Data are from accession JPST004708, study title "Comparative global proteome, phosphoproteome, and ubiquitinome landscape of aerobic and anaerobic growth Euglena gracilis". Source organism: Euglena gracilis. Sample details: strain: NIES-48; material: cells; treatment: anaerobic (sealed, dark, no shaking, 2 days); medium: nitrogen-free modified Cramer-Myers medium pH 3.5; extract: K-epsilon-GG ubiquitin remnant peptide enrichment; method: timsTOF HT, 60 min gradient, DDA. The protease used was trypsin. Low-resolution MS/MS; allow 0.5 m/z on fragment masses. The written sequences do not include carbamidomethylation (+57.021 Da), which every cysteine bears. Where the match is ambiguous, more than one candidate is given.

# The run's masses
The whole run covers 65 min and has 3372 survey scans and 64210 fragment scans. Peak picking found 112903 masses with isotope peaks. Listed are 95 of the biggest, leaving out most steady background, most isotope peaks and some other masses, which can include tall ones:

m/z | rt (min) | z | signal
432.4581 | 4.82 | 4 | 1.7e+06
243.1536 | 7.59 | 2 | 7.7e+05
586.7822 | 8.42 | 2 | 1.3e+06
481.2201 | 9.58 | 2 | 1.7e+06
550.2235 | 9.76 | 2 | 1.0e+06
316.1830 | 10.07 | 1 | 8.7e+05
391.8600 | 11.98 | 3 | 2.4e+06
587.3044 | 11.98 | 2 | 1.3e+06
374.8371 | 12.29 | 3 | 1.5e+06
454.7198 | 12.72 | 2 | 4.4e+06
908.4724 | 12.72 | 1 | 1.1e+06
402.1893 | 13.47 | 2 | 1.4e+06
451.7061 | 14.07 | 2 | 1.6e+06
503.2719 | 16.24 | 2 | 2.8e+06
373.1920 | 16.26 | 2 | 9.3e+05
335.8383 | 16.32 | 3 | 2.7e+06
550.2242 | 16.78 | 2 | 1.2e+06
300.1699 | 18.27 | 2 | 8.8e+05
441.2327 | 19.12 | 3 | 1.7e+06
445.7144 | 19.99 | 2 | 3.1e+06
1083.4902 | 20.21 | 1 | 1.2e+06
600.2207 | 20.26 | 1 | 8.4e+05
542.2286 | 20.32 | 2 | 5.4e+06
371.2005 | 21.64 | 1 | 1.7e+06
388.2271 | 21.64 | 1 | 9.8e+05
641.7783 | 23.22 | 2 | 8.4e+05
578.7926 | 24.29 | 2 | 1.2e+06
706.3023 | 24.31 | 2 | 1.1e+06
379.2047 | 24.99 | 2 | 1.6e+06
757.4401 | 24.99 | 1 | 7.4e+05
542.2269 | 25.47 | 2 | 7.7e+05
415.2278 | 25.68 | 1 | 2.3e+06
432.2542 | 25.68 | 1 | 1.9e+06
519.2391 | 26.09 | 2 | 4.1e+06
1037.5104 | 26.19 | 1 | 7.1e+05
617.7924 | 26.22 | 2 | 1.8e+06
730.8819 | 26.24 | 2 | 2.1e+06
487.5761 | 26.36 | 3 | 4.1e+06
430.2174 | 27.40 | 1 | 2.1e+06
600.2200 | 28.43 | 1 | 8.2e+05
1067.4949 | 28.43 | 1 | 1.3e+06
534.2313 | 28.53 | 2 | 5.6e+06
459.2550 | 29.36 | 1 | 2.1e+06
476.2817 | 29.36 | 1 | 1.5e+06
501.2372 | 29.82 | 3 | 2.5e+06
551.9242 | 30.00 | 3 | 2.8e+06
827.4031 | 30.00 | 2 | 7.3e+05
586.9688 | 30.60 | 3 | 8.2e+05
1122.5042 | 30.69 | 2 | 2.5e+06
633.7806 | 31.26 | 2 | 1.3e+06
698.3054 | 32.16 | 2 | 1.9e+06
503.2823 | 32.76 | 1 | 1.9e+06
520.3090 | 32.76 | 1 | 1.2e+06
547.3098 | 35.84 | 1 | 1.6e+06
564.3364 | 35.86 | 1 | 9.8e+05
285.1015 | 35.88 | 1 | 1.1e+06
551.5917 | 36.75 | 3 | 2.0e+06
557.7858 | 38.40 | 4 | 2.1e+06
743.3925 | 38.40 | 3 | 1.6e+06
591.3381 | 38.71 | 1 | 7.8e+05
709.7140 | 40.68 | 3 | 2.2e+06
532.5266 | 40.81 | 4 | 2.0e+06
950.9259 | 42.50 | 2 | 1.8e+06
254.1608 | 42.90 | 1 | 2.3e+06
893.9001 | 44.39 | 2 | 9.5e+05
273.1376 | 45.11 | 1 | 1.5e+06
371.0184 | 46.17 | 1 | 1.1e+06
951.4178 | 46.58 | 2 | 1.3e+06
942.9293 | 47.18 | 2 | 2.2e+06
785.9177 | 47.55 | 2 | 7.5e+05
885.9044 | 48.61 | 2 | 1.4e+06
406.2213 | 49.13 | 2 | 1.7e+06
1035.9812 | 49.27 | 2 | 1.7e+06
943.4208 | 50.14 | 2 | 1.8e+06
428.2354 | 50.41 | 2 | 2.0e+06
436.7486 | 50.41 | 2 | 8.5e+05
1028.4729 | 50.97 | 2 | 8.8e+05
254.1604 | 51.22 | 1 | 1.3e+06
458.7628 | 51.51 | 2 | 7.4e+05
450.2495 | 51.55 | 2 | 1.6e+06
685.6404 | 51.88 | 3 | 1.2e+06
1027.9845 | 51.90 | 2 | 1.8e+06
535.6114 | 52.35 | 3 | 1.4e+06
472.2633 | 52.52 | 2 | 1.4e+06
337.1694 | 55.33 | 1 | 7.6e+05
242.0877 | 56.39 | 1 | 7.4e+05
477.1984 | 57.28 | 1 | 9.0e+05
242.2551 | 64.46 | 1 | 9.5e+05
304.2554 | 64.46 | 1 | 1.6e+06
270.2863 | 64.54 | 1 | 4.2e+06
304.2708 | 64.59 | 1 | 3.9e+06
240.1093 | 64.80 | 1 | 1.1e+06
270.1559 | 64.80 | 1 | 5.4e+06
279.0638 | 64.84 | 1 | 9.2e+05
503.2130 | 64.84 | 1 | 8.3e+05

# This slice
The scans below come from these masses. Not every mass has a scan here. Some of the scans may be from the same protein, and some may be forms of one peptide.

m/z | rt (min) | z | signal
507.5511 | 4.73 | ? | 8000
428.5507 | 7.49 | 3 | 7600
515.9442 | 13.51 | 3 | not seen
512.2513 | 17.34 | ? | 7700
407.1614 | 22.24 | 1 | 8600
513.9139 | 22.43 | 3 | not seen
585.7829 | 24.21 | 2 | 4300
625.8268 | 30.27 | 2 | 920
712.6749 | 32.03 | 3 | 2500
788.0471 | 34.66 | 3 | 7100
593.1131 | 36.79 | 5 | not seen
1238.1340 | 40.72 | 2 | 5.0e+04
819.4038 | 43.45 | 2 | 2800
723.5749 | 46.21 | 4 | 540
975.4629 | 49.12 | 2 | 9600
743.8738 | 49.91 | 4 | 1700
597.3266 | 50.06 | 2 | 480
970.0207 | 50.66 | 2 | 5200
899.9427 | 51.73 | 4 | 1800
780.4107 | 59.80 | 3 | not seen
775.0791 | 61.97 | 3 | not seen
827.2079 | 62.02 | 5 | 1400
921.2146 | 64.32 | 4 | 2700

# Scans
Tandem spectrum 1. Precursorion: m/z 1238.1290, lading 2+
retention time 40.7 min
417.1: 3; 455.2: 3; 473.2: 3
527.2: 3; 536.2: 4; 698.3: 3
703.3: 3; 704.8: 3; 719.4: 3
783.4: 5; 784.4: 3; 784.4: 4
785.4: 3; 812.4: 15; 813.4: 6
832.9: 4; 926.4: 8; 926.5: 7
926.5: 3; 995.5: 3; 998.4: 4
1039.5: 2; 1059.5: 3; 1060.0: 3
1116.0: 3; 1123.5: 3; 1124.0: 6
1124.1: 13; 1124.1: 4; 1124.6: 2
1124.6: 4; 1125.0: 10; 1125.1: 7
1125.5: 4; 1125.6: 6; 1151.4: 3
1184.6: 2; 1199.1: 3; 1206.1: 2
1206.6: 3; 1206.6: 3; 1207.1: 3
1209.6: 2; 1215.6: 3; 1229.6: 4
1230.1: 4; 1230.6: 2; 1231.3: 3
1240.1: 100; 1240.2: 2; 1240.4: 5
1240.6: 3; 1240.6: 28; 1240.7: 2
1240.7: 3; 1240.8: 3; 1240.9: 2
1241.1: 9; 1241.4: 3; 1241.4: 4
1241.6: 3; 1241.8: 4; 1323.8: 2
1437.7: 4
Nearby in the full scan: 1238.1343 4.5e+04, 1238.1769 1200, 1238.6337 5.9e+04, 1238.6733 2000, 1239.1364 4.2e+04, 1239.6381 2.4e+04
Peak annotations: y4 = 473.2; y6 +PK(gg) = 812.4; y7 +N = 926.4; y8 +I = 1039.5; b4 = 417.1; b7 +RPI = 783.4; b9 +PD = 995.5; b10 +Q = 1123.5; b12 +VT = 1323.8; b19++ = 1124.1; y4-H2O = 455.2; y5-NH3 = 698.3; b7 isotope = 784.4; y6 isotope = 813.4
Top candidate: M(ox)GPDRPIPDQVTIINPK(gg)DEPL (0.90)

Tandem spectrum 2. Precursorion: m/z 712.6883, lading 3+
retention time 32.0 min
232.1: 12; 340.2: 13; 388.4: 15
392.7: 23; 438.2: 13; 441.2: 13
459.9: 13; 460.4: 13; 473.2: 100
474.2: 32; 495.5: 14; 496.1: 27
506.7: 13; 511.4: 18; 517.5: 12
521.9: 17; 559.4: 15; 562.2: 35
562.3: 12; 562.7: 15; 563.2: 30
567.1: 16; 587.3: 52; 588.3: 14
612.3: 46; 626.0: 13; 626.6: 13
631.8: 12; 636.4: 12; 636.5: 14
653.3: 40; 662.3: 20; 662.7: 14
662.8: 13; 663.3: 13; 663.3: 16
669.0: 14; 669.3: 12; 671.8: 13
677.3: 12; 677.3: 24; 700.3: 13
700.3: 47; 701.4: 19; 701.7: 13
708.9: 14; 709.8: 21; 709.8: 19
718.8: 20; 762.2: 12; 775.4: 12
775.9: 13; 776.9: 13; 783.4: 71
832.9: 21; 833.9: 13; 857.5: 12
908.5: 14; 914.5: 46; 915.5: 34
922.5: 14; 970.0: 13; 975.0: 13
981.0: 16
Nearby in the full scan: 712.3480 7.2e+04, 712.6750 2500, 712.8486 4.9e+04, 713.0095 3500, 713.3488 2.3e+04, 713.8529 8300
Compared with scan 1, the neutral mass is about 339.20 Da lighter. Recurring here: that scan's b7. Moved by the same mass: that scan's y6 to 473.2 (y3 here), y7 to 587.3 (y4 here), y8 to 700.3 (y5 here).
Peak annotations: y3 +PK(gg)D = 473.2; y4 +N = 587.3; y5 +I = 700.3; y7 +TI = 914.5; y11++ = 677.3; b7 = 783.4; b10++ +PDQ = 562.2; b12++ +VT = 662.3; b13++ +I = 718.8; b14++ +I = 775.9; b15++ +N = 832.9; b11++ or y15+++ = 612.3; b6-NH3 or b12-H2O++ = 653.3; y3 isotope = 474.2; y4 isotope = 588.3; y5 isotope = 701.4; y7 isotope = 915.5
Top candidate: M(ox)GPDRPIPDQVTIINPK(gg)D (0.85); alternatively other (0.15)

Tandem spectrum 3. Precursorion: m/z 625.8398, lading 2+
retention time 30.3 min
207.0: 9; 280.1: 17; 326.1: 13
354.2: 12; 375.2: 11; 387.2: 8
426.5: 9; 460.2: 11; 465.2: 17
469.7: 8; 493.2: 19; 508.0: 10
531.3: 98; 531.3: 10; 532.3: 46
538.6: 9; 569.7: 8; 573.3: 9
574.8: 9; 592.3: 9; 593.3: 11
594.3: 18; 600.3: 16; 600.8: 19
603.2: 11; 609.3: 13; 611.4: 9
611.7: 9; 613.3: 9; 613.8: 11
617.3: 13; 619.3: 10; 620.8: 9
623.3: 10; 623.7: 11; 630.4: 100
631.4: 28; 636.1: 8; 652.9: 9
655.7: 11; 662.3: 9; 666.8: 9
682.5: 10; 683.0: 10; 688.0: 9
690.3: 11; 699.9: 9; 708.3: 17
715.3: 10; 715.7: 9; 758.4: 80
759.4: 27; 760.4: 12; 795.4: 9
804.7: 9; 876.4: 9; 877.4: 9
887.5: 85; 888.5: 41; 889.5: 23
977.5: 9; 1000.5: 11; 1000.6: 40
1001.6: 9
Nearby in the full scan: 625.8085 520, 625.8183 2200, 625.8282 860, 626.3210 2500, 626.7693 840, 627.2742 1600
Peak annotations: y3 +TVR = 375.2; y5 +GV = 531.3; y6 +V = 630.4; y7 +Q = 758.4; y8 +E = 887.5; y9 +I = 1000.6; b4 = 493.2; b8 = 876.4; b9 +T = 977.5; b5-H2O = 603.2; a4 = 465.2; y6 isotope = 631.4; y7 isotope = 759.4; y8 isotope = 888.5; y9 isotope = 1001.6
Top candidate: YSIEQVGVTVR (0.99)

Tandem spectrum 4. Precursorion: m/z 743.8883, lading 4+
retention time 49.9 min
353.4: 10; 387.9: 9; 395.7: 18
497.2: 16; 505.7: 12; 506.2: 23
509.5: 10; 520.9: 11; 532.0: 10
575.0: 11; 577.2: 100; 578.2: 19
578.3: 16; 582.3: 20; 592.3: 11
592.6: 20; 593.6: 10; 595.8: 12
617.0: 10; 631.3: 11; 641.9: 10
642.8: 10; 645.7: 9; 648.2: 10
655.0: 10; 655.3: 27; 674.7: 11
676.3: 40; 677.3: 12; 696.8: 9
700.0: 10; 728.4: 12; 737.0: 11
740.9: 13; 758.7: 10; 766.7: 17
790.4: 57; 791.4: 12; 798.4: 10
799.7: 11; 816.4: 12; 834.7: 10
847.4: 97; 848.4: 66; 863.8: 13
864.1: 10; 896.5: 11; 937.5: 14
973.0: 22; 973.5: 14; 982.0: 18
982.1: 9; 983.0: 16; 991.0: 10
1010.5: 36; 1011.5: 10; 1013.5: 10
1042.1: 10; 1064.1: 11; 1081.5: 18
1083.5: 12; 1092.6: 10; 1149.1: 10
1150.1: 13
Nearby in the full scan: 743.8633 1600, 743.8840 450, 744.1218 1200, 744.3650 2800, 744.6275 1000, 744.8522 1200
Peak annotations: y4 = 577.2; y5 +V = 676.3; y6 +N = 790.4; y7 +G = 847.4; y8 +Y = 1010.5; y9 +A = 1081.5; b18++ = 896.5; b20++ +TA = 982.0; b21++ +Y = 1064.1; b22++ +G = 1092.6; b23++ +N = 1149.1; y4 isotope = 578.2; y5 isotope = 677.3; y6 isotope = 791.4; y7 isotope = 848.4; y8 isotope = 1011.5
Top candidate: IGTLSEADLAVHKSAALLTAYGNVESWR (0.90)

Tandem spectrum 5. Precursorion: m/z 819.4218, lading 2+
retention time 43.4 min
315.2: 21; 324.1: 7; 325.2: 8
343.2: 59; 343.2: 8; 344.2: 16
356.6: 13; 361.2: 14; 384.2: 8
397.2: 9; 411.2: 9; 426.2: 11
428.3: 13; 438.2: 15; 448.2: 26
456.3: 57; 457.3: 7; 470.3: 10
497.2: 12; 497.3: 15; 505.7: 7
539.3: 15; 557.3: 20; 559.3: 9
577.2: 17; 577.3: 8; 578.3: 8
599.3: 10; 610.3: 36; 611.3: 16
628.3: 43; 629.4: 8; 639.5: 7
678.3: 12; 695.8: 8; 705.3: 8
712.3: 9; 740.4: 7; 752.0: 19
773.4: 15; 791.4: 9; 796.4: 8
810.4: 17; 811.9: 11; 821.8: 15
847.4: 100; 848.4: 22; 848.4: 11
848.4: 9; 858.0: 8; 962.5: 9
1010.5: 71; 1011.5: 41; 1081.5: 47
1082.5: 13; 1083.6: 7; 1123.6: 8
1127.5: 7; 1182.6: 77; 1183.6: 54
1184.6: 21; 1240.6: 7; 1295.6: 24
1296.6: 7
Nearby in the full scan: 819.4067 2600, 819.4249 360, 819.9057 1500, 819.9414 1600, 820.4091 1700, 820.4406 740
Against scan 4, the neutral mass is about 1334.70 Da lighter. The peaks in common include that scan's y4, y7, y8 and y9.
Peak annotations: y2 +WR = 361.2; y3 +S = 448.2; y4 +E = 577.2; y7 +GNV = 847.4; y8 +Y = 1010.5; y8++ = 505.7; y9 +A = 1081.5; y10 +T = 1182.6; y11 +L = 1295.6; y13++ +AL = 740.4; b4 = 343.2; b5 +L = 456.3; b6 +T = 557.3; b7 +A = 628.3; b8 +Y = 791.4; b10 +GN = 962.5; y4-H2O = 559.3; y12-H2O++ = 695.8; b4-H2O = 325.2; b5-H2O = 438.2; b6-H2O = 539.3; b7-H2O = 610.3; b8-H2O = 773.4; a4 = 315.2; a5 = 428.3; prec-H2O++ = 810.4; b5 isotope = 457.3; b7-H2O isotope = 611.3; b7 isotope = 629.4; y8 isotope = 1011.5; y9 isotope = 1082.5; y10 isotope = 1183.6; y11 isotope = 1296.6
Top candidate: SAALLTAYGNVESWR (0.99)

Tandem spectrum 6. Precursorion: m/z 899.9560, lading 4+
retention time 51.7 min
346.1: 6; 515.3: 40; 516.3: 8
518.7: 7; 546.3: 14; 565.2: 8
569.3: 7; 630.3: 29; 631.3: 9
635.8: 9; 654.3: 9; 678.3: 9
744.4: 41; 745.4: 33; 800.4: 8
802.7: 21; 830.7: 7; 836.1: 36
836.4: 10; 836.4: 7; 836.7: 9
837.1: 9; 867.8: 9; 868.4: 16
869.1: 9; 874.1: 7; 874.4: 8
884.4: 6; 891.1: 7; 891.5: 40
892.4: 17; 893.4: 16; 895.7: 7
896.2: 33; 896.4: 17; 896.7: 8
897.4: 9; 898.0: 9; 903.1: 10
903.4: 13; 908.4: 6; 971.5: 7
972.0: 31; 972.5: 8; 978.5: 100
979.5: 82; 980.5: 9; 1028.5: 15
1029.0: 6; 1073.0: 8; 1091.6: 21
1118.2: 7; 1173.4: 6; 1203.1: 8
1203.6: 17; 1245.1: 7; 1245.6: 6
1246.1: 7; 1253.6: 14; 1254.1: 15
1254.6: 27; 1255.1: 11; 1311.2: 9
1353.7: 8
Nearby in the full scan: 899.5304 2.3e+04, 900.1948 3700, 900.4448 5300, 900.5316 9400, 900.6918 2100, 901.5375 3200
Peak annotations: y5 = 515.3; y6 +D = 630.3; y7 +N = 744.4; y8 +F = 891.5; y9 +S = 978.5; y10 +L = 1091.6; y10++ = 546.3; y12++ +DT = 654.3; b8 = 908.4; b9++ +Q = 518.7; b16++ = 898.0; b17++ +F = 972.0; b19++ +GG = 1028.5; b23++ = 1253.6; b23+++ = 836.1; b25++ +LS = 1353.7; b25+++ = 903.1; y8-NH3 = 874.4; y22+++ or b22+++ = 802.7; b22++ or y22++ = 1203.1; y5 isotope = 516.3; y6 isotope = 631.3; y8 isotope = 892.4
Top candidate: AESKYSIEQVGVTVRFFGGSFDTLSFNDPATVK (0.90)

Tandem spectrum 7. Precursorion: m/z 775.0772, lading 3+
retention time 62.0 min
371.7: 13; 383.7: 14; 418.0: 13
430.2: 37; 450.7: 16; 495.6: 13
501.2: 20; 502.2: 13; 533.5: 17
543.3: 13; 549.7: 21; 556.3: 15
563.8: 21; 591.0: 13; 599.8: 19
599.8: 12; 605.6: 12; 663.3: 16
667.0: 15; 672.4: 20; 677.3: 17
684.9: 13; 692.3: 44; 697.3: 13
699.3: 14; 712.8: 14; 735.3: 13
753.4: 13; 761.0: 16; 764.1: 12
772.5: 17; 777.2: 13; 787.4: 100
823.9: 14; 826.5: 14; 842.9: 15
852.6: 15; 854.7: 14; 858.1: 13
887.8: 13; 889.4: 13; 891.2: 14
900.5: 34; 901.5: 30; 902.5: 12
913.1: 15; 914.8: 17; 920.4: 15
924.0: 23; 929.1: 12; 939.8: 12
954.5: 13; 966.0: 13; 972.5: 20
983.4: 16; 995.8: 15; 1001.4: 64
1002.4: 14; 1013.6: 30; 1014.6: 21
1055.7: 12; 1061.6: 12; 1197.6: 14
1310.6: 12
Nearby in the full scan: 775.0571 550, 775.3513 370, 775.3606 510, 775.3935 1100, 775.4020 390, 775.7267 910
Peak annotations: y4 = 430.2; y6 +QN = 672.4; y7 +D = 787.4; y8 +L = 900.5; y8++ = 450.7; y9 +L = 1013.6; y10++ +I = 563.8; y16++ = 924.0; b6 = 753.4; b8 +TF = 1001.4; b10 +PV = 1197.6; b10++ = 599.8; b11 +I = 1310.6; b12++ +L = 712.8; b14++ +LD = 826.5; b8-H2O = 983.4; b6-H2O or y13++ = 735.3; b8 isotope = 1002.4; y9 isotope = 1014.6
Top candidate: MPTFFETFPVILLDQNGVVR (0.99)

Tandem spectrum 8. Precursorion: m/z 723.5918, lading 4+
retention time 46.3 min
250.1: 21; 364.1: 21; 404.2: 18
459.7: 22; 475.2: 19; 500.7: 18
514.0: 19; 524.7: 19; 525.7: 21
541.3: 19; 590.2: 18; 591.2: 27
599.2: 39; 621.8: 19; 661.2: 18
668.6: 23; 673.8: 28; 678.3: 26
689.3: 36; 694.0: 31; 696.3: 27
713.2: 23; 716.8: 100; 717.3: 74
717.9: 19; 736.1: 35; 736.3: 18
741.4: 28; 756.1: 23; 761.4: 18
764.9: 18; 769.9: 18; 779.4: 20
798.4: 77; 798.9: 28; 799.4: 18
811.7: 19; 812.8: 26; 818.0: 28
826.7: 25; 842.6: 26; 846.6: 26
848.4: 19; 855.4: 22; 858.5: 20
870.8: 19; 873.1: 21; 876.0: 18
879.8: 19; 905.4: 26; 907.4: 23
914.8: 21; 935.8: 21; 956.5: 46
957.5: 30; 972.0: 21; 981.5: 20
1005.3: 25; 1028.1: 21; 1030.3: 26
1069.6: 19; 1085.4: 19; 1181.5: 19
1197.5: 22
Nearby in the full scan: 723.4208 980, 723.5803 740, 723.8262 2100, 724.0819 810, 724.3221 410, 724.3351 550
Peak annotations: y12++ = 673.8; y13++ +S = 716.8; y14++ +Y = 798.4; y15++ +V = 848.4; y16++ +D = 905.4; b5 = 591.2; b8 +DQF = 981.5; b10 +TD = 1197.5; b10++ = 599.2; b6-NH3 = 689.3
Top candidate: AKEFDDQFTDVYSTYTAYAFKAPGR (0.90)

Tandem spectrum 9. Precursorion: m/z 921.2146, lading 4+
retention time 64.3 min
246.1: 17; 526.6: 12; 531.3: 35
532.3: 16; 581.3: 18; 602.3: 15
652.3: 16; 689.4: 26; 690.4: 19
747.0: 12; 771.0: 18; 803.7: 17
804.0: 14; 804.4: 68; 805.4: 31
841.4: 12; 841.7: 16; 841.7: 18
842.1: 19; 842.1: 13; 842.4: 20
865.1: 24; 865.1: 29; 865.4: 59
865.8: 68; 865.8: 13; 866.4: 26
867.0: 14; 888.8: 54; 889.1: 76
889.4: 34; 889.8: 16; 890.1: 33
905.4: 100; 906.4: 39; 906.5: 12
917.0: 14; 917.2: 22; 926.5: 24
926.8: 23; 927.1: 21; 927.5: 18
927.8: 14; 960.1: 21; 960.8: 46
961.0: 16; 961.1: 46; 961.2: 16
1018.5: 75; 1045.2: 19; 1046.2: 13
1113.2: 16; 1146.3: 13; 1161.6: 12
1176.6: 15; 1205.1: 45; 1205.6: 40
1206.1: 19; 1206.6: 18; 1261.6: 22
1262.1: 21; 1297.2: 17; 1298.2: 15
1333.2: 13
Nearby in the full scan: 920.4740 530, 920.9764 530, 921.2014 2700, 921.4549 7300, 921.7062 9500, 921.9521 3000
Peak annotations: y2 +AR = 246.1; y4 +WV = 531.3; y5 +A = 602.3; y6 +S = 689.4; y7 +D = 804.4; y8 +T = 905.4; y9 +I = 1018.5; b10 = 1161.6; b21+++ = 771.0; b22++ +V = 1205.1; b22+++ = 804.0; b24++ +LA = 1297.2; b24+++ = 865.4; b25+++ +A = 889.1; b26+++ +I = 926.8; b10++ or y11++ = 581.3; y21+++ or b20+++ = 747.0; y24+++ or b23+++ = 841.4; b23++ or y24++ = 1261.6; y4 isotope = 532.3; y7 isotope = 805.4; y8 isotope = 906.4
Top candidate: WDAHYGFGNIAVIATNIEHEAVLAAITDSAWVAR (0.90)

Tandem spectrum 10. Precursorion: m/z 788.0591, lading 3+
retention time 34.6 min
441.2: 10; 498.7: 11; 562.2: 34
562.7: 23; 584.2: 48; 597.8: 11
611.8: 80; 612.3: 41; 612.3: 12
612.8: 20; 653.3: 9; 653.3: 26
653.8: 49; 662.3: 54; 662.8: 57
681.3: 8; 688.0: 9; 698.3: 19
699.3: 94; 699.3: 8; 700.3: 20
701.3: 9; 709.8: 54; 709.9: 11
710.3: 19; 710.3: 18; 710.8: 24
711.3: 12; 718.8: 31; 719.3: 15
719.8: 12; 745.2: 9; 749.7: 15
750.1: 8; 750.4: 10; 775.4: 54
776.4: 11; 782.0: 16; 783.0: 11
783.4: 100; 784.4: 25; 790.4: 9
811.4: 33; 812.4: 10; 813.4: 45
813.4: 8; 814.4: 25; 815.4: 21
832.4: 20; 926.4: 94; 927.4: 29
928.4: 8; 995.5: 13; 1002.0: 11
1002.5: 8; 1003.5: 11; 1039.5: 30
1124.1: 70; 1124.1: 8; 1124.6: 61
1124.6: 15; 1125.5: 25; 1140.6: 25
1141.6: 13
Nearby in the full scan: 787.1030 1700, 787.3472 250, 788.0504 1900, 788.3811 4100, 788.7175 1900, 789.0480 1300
Against scan 1, this peptide measures about 113.09 Da lighter. The peaks in common include scan 1's b7, b9 and b19++. Moved by the same mass: that scan's y6 to 699.3 (y5 here), y7 to 813.4 (y6 here), y8 to 926.4 (y7 here).
Peak annotations: y5 = 699.3; y6 +N = 813.4; y7 +I = 926.4; y8 +I = 1039.5; y9 +T = 1140.6; y13++ = 790.4; b7 = 783.4; b9 +PD = 995.5; b10++ +Q = 562.2; b11++ +V = 611.8; b12++ +T = 662.8; b13++ +I = 718.8; b14++ +I = 775.4; b15++ +N = 832.4; b17++ +PK(gg) = 1002.0; b19++ +DE = 1124.1; y5-H2O = 681.3; b13-H2O++ = 709.8; b6-NH3 or b12-H2O++ = 653.3; b7 isotope = 784.4; y7 isotope = 927.4; y9 isotope = 1141.6
Top candidate: M(ox)GPDRPIPDQVTIINPK(gg)DEP (0.98)

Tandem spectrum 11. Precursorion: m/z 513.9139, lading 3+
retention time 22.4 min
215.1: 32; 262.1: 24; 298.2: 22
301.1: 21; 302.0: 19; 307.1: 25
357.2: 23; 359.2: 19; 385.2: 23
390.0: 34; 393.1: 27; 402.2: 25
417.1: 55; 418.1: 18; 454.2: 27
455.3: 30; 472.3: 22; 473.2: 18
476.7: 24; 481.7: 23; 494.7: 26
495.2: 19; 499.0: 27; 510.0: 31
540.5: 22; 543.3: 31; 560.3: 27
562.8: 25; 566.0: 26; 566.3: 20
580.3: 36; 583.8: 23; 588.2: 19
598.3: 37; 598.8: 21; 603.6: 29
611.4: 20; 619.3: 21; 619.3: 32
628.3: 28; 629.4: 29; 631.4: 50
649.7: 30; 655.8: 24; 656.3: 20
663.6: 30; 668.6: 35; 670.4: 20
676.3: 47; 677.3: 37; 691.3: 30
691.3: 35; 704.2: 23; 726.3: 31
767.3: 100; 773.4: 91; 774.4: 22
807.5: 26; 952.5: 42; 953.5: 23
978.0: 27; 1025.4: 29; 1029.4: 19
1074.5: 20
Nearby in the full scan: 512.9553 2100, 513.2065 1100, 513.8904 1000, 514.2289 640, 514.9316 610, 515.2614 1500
Peak annotations: no assignments
Top candidate: not identified

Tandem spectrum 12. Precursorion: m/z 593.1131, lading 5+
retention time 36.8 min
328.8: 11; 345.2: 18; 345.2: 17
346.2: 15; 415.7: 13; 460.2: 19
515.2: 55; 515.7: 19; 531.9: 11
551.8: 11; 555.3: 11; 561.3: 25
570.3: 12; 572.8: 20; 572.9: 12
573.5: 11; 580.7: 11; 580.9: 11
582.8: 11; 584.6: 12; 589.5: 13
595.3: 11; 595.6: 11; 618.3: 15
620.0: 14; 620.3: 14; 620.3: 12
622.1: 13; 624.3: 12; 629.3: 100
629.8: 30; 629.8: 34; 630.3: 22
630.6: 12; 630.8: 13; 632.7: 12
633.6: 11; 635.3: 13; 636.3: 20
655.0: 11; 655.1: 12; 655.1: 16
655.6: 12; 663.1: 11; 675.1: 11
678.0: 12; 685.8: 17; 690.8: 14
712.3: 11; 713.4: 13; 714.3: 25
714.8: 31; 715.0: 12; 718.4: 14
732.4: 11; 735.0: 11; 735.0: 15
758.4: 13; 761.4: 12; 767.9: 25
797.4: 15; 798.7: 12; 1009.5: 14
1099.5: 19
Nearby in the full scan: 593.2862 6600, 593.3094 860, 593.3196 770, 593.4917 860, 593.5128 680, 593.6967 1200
Peak annotations: y3 +PTK = 345.2; y4 +D = 460.2; y5 +T = 561.3; y7 +SI = 761.4; y13++ = 732.4; y14++ +A = 767.9; b8++ = 515.2; b10++ +ID = 629.3; b11++ +L = 685.8; b12++ +G = 714.8
Top candidate: HLM(ox)PTRYNIDLGAEFKGKISITDPTK (0.90)

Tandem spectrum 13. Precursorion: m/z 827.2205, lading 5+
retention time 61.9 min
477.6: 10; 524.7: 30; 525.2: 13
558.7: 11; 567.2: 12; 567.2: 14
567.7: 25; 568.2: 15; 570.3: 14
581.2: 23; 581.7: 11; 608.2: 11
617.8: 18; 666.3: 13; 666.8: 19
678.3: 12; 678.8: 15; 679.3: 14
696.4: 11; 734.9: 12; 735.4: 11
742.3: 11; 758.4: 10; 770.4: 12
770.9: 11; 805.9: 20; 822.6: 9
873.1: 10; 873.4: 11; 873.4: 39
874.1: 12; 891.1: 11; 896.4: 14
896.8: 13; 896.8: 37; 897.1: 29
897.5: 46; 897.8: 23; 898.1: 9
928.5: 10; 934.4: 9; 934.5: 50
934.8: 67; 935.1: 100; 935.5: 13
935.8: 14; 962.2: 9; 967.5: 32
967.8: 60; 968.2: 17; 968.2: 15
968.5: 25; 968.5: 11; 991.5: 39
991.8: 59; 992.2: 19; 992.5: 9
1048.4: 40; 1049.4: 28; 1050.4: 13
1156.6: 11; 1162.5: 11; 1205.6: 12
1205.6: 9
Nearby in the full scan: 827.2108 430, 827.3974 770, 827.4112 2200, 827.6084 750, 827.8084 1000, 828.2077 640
Peak annotations: y6 = 696.4; y24+++ = 873.4; y26+++ +IA = 934.8; y27+++ +V = 967.8; y28+++ +A = 991.5; b8 = 934.5; b9 +N = 1048.4; b9 isotope = 1049.4
Top candidate: WDAHYGFGNIAVIATNIEHEAVLAAITDSAWVARAHNK (0.90)

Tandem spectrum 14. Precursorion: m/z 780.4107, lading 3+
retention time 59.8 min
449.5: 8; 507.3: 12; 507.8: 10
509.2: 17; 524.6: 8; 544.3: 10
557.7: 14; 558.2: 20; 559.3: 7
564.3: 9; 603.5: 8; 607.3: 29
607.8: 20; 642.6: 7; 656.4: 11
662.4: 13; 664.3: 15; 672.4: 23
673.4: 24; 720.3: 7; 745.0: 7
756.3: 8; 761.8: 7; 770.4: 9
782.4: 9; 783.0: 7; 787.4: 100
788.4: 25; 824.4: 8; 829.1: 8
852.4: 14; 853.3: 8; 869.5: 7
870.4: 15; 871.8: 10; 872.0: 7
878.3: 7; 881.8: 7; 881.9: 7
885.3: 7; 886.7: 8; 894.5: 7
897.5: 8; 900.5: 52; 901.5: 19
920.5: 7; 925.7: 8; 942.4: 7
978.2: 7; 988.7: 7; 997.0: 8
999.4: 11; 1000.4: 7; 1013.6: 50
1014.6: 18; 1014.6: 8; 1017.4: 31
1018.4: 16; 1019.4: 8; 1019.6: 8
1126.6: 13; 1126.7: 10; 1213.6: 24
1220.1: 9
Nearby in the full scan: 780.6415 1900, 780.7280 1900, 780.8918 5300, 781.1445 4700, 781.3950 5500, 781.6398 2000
Against scan 7, this peptide measures about 16.00 Da heavier. Shared peaks include that scan's y6, y7, y8 and y9. Moved by the same mass, divided by the ion's charge: that scan's b8 to 1017.4, b10 to 1213.6, b10++ to 607.3.
Peak annotations: y5 = 544.3; y6 +Q = 672.4; y7 +D = 787.4; y8 +L = 900.5; y9 +L = 1013.6; y9++ = 507.3; y10 +I = 1126.6; y10++ = 564.3; y12++ +PV = 662.4; b7 = 870.4; b8 +F = 1017.4; b10 +PV = 1213.6; b10++ = 607.3; b11++ +I = 664.3; b12++ +L = 720.3; y7-NH3 = 770.4; b7-H2O = 852.4; b8-H2O = 999.4; y7 isotope = 788.4; b7-H2O isotope = 853.3; y8 isotope = 901.5; b8-H2O isotope = 1000.4; y9 isotope = 1014.6; b8 isotope = 1018.4
Top candidate: M(ox)PTFFETFPVILLDQNGVVR (0.90)

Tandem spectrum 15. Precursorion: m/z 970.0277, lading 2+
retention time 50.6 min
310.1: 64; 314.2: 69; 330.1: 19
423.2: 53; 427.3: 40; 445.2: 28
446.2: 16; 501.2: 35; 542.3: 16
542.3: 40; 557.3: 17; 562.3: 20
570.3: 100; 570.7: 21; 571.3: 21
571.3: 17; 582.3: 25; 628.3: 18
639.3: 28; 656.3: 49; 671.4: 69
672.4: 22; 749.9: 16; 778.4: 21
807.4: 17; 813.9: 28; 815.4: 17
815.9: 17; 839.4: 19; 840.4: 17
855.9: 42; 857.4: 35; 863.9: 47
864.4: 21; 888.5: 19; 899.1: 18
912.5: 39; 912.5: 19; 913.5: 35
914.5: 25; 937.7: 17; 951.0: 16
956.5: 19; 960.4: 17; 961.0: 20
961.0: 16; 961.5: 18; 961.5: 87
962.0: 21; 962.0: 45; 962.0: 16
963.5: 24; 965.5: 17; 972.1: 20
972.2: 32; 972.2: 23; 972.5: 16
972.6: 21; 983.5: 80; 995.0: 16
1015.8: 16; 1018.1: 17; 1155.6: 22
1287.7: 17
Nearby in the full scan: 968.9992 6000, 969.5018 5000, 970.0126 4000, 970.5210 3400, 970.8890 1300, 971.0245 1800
Peak annotations: y2 +YK = 310.1; y3 +L = 423.2; y4 +F = 570.3; y5 +T = 671.4; y7 +QL = 912.5; y8 +A = 983.5; y16++ = 863.9; b3 +VIT = 314.2; b4 +L = 427.3; b5 +D = 542.3; b6 +N = 656.3; b9 +GGS = 857.4; b10 +V = 956.5; b12 +AQ = 1155.6; y8-H2O = 965.5; b6-NH3 = 639.3; b9-H2O = 839.4; a6 = 628.3; prec-H2O++ = 961.0; prec-NH3++ = 962.0; y5 isotope = 672.4
Top candidate: VITLDNGGSVAQLTFLYK (0.99)

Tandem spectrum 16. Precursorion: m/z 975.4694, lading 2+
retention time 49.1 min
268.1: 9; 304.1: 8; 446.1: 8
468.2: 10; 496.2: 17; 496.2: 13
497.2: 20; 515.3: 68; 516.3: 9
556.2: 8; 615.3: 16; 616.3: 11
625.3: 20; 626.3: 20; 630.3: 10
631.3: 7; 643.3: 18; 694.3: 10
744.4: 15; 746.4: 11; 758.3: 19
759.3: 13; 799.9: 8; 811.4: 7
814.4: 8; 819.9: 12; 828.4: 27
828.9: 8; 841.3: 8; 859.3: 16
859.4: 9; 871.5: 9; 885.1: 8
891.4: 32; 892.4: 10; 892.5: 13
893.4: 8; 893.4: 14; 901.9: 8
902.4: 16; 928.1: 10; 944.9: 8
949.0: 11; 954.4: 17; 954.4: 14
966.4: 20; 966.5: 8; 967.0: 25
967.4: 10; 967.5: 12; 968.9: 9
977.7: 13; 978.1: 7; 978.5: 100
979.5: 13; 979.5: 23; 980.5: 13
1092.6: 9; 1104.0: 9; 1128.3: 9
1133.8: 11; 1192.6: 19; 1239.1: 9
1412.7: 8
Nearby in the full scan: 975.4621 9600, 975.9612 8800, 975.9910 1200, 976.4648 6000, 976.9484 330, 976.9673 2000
Compared with scan 6, the neutral mass is about 1646.87 Da lighter. Shared peaks include that scan's y5, y6, y7, y8 and y9.
Peak annotations: y5 = 515.3; y6 +D = 630.3; y7 +N = 744.4; y8 +F = 891.4; y9 +S = 978.5; y11 +TL = 1192.6; y15++ = 799.9; y16++ +G = 828.4; y17++ +F = 901.9; b5 = 496.2; b6 +F = 643.3; b7 +D = 758.3; b8 +T = 859.3; b6-H2O = 625.3; b8-H2O = 841.3; b9-H2O = 954.4; a5 = 468.2; a6 = 615.3; prec-H2O++ = 966.4; y5 isotope = 516.3; y8 isotope = 892.4; y9 isotope = 979.5
Top candidate: FFGGSFDTLSFNDPATVK (0.99)

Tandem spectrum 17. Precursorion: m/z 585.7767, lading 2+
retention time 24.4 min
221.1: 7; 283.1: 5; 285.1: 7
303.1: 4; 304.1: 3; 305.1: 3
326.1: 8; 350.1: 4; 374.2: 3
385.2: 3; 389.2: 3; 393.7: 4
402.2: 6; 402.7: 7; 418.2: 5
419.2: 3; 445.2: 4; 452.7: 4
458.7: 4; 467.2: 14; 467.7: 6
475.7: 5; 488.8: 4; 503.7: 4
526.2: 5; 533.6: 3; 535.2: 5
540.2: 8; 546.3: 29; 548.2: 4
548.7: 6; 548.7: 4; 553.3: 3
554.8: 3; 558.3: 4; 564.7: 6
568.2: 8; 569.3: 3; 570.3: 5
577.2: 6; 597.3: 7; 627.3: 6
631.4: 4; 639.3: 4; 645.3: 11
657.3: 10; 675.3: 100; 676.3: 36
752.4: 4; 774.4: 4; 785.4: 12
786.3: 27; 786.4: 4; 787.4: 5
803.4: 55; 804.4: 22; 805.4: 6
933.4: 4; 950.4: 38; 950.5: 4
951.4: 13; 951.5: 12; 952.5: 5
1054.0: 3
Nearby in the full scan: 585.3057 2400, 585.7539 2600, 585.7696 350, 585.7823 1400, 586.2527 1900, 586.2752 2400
Peak annotations: y2 +ER = 304.1; y4 +EI = 546.3; y5 +E = 675.3; y6 +Q = 803.4; y6++ = 402.2; y7 +F = 950.4; y7++ = 475.7; b2 +GY = 221.1; y5-H2O = 657.3; y6-H2O = 785.4; y6-NH3 = 786.3; y7-NH3 = 933.4; b3-H2O = 350.1; a5 = 597.3; y7-H2O++ or y7-NH3++ = 467.2; y5 isotope = 676.3; y6 isotope = 804.4
Top candidate: GYFQEEIER (0.99)

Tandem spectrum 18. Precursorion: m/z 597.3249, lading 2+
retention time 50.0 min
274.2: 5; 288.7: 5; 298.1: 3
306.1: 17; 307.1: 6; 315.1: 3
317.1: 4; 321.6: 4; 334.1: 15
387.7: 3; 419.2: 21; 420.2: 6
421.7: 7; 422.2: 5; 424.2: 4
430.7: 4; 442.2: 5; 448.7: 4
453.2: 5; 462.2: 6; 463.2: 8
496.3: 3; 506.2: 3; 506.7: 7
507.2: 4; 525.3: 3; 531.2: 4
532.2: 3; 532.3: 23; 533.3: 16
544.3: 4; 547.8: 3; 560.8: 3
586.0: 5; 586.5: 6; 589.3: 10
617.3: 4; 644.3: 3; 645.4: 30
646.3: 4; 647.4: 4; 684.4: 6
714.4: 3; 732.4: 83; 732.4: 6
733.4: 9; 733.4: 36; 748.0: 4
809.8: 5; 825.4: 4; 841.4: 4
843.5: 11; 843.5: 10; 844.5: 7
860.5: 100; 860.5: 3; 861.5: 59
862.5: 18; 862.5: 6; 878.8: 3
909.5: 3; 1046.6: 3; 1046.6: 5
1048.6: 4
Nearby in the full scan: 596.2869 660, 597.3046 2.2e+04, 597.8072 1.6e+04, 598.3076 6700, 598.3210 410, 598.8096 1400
Peak annotations: y3 +FPR = 419.2; y4 +L = 532.3; y5 +L = 645.4; y6 +S = 732.4; y7 +Q = 860.5; y8 +W = 1046.6; b2 +FW = 334.1; b3 +Q = 462.2; y6-H2O = 714.4; y7-NH3 = 843.5; b4-H2O = 531.2; b5-H2O = 644.3; a2 = 306.1; prec-NH3++ = 589.3; y3 isotope = 420.2; y5 isotope = 646.3
Top candidate: FWQSLLFPR (0.99)

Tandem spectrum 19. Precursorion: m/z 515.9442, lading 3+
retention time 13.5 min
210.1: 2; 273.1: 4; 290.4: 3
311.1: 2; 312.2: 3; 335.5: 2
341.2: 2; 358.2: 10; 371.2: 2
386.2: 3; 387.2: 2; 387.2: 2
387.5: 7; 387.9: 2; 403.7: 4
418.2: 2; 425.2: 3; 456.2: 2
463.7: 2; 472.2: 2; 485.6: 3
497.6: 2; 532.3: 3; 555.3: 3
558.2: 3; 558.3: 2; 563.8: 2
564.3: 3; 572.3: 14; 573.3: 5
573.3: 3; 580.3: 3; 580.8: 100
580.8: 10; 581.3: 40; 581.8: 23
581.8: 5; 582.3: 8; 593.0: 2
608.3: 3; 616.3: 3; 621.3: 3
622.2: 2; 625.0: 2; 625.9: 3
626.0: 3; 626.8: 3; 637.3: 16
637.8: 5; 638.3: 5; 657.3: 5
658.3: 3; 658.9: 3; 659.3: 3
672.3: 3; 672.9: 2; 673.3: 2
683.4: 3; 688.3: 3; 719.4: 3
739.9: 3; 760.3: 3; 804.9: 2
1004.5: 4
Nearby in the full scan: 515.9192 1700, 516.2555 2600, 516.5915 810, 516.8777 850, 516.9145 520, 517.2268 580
Peak annotations: no assignments
Top candidate: unidentified

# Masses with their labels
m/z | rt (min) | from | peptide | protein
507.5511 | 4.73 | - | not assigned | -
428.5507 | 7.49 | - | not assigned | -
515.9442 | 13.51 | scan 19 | not assigned | -
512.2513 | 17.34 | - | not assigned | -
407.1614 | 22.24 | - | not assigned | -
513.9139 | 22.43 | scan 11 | not assigned | -
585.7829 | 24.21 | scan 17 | GYFQEEIER | psbB
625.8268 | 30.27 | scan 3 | YSIEQVGVTVR | psbB
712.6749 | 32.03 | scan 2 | M(ox)GPDRPIPDQVTIINPK(gg)D | 40S ribosomal protein S3 (A0A7L5NVN2)
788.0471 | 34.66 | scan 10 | M(ox)GPDRPIPDQVTIINPK(gg)DEP | 40S ribosomal protein S3 (A0A7L5NVN2)
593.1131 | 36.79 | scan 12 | HLM(ox)PTRYNIDLGAEFKGKISITDPTK | 60S large subunit ribosomal protein eL27 (A0A7L5NY17)
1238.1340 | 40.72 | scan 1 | M(ox)GPDRPIPDQVTIINPK(gg)DEPL | 40S ribosomal protein S3 (A0A7L5NVN2)
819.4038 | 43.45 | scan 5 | SAALLTAYGNVESWR | Ubiquinol-cytochrome-c reductase complex core protein 2, mitochondrial (P43265)
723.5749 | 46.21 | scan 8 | AKEFDDQFTDVYSTYTAYAFKAPGR | Ubiquinol-cytochrome-c reductase complex core protein 2, mitochondrial (P43265)
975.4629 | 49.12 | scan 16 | FFGGSFDTLSFNDPATVK | psbB
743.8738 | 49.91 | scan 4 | IGTLSEADLAVHKSAALLTAYGNVESWR | Ubiquinol-cytochrome-c reductase complex core protein 2, mitochondrial (P43265)
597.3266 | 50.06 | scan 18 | FWQSLLFPR | Ubiquinol-cytochrome-c reductase complex core protein 2, mitochondrial (P43265)
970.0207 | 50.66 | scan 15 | VITLDNGGSVAQLTFLYK | Ubiquinol-cytochrome-c reductase complex core protein 2, mitochondrial (P43265)
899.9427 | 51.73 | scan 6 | AESKYSIEQVGVTVRFFGGSFDTLSFNDPATVK | psbB
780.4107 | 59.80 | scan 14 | M(ox)PTFFETFPVILLDQNGVVR | psbB
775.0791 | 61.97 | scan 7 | MPTFFETFPVILLDQNGVVR | psbB
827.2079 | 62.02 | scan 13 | WDAHYGFGNIAVIATNIEHEAVLAAITDSAWVARAHNK | Ubiquinol-cytochrome-c reductase complex core protein 2, mitochondrial (P43265)
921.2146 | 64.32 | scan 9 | WDAHYGFGNIAVIATNIEHEAVLAAITDSAWVAR | Ubiquinol-cytochrome-c reductase complex core protein 2, mitochondrial (P43265)

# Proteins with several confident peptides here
- Scans 1, 2 and 10: 3 peptides of 40S ribosomal protein S3 (A0A7L5NVN2, Euglena gracilis). These scans cover residues 200-220 of its 220 residues.
- Scans 3, 6, 7, 14, 16 and 17: 5 peptides of Photosystem II CP47 reaction center protein (psbB, P14813, Euglena gracilis). These scans cover residues 278-286, 359-378 and 386-418 of its 508 residues.
- Scans 4, 5, 8, 9, 13, 15 and 18: 7 peptides of Ubiquinol-cytochrome-c reductase complex core protein 2, mitochondrial (P43265, Euglena gracilis). These scans cover residues 65-82, 157-165, 231-268, 291-315 and 383-410 of its 474 residues.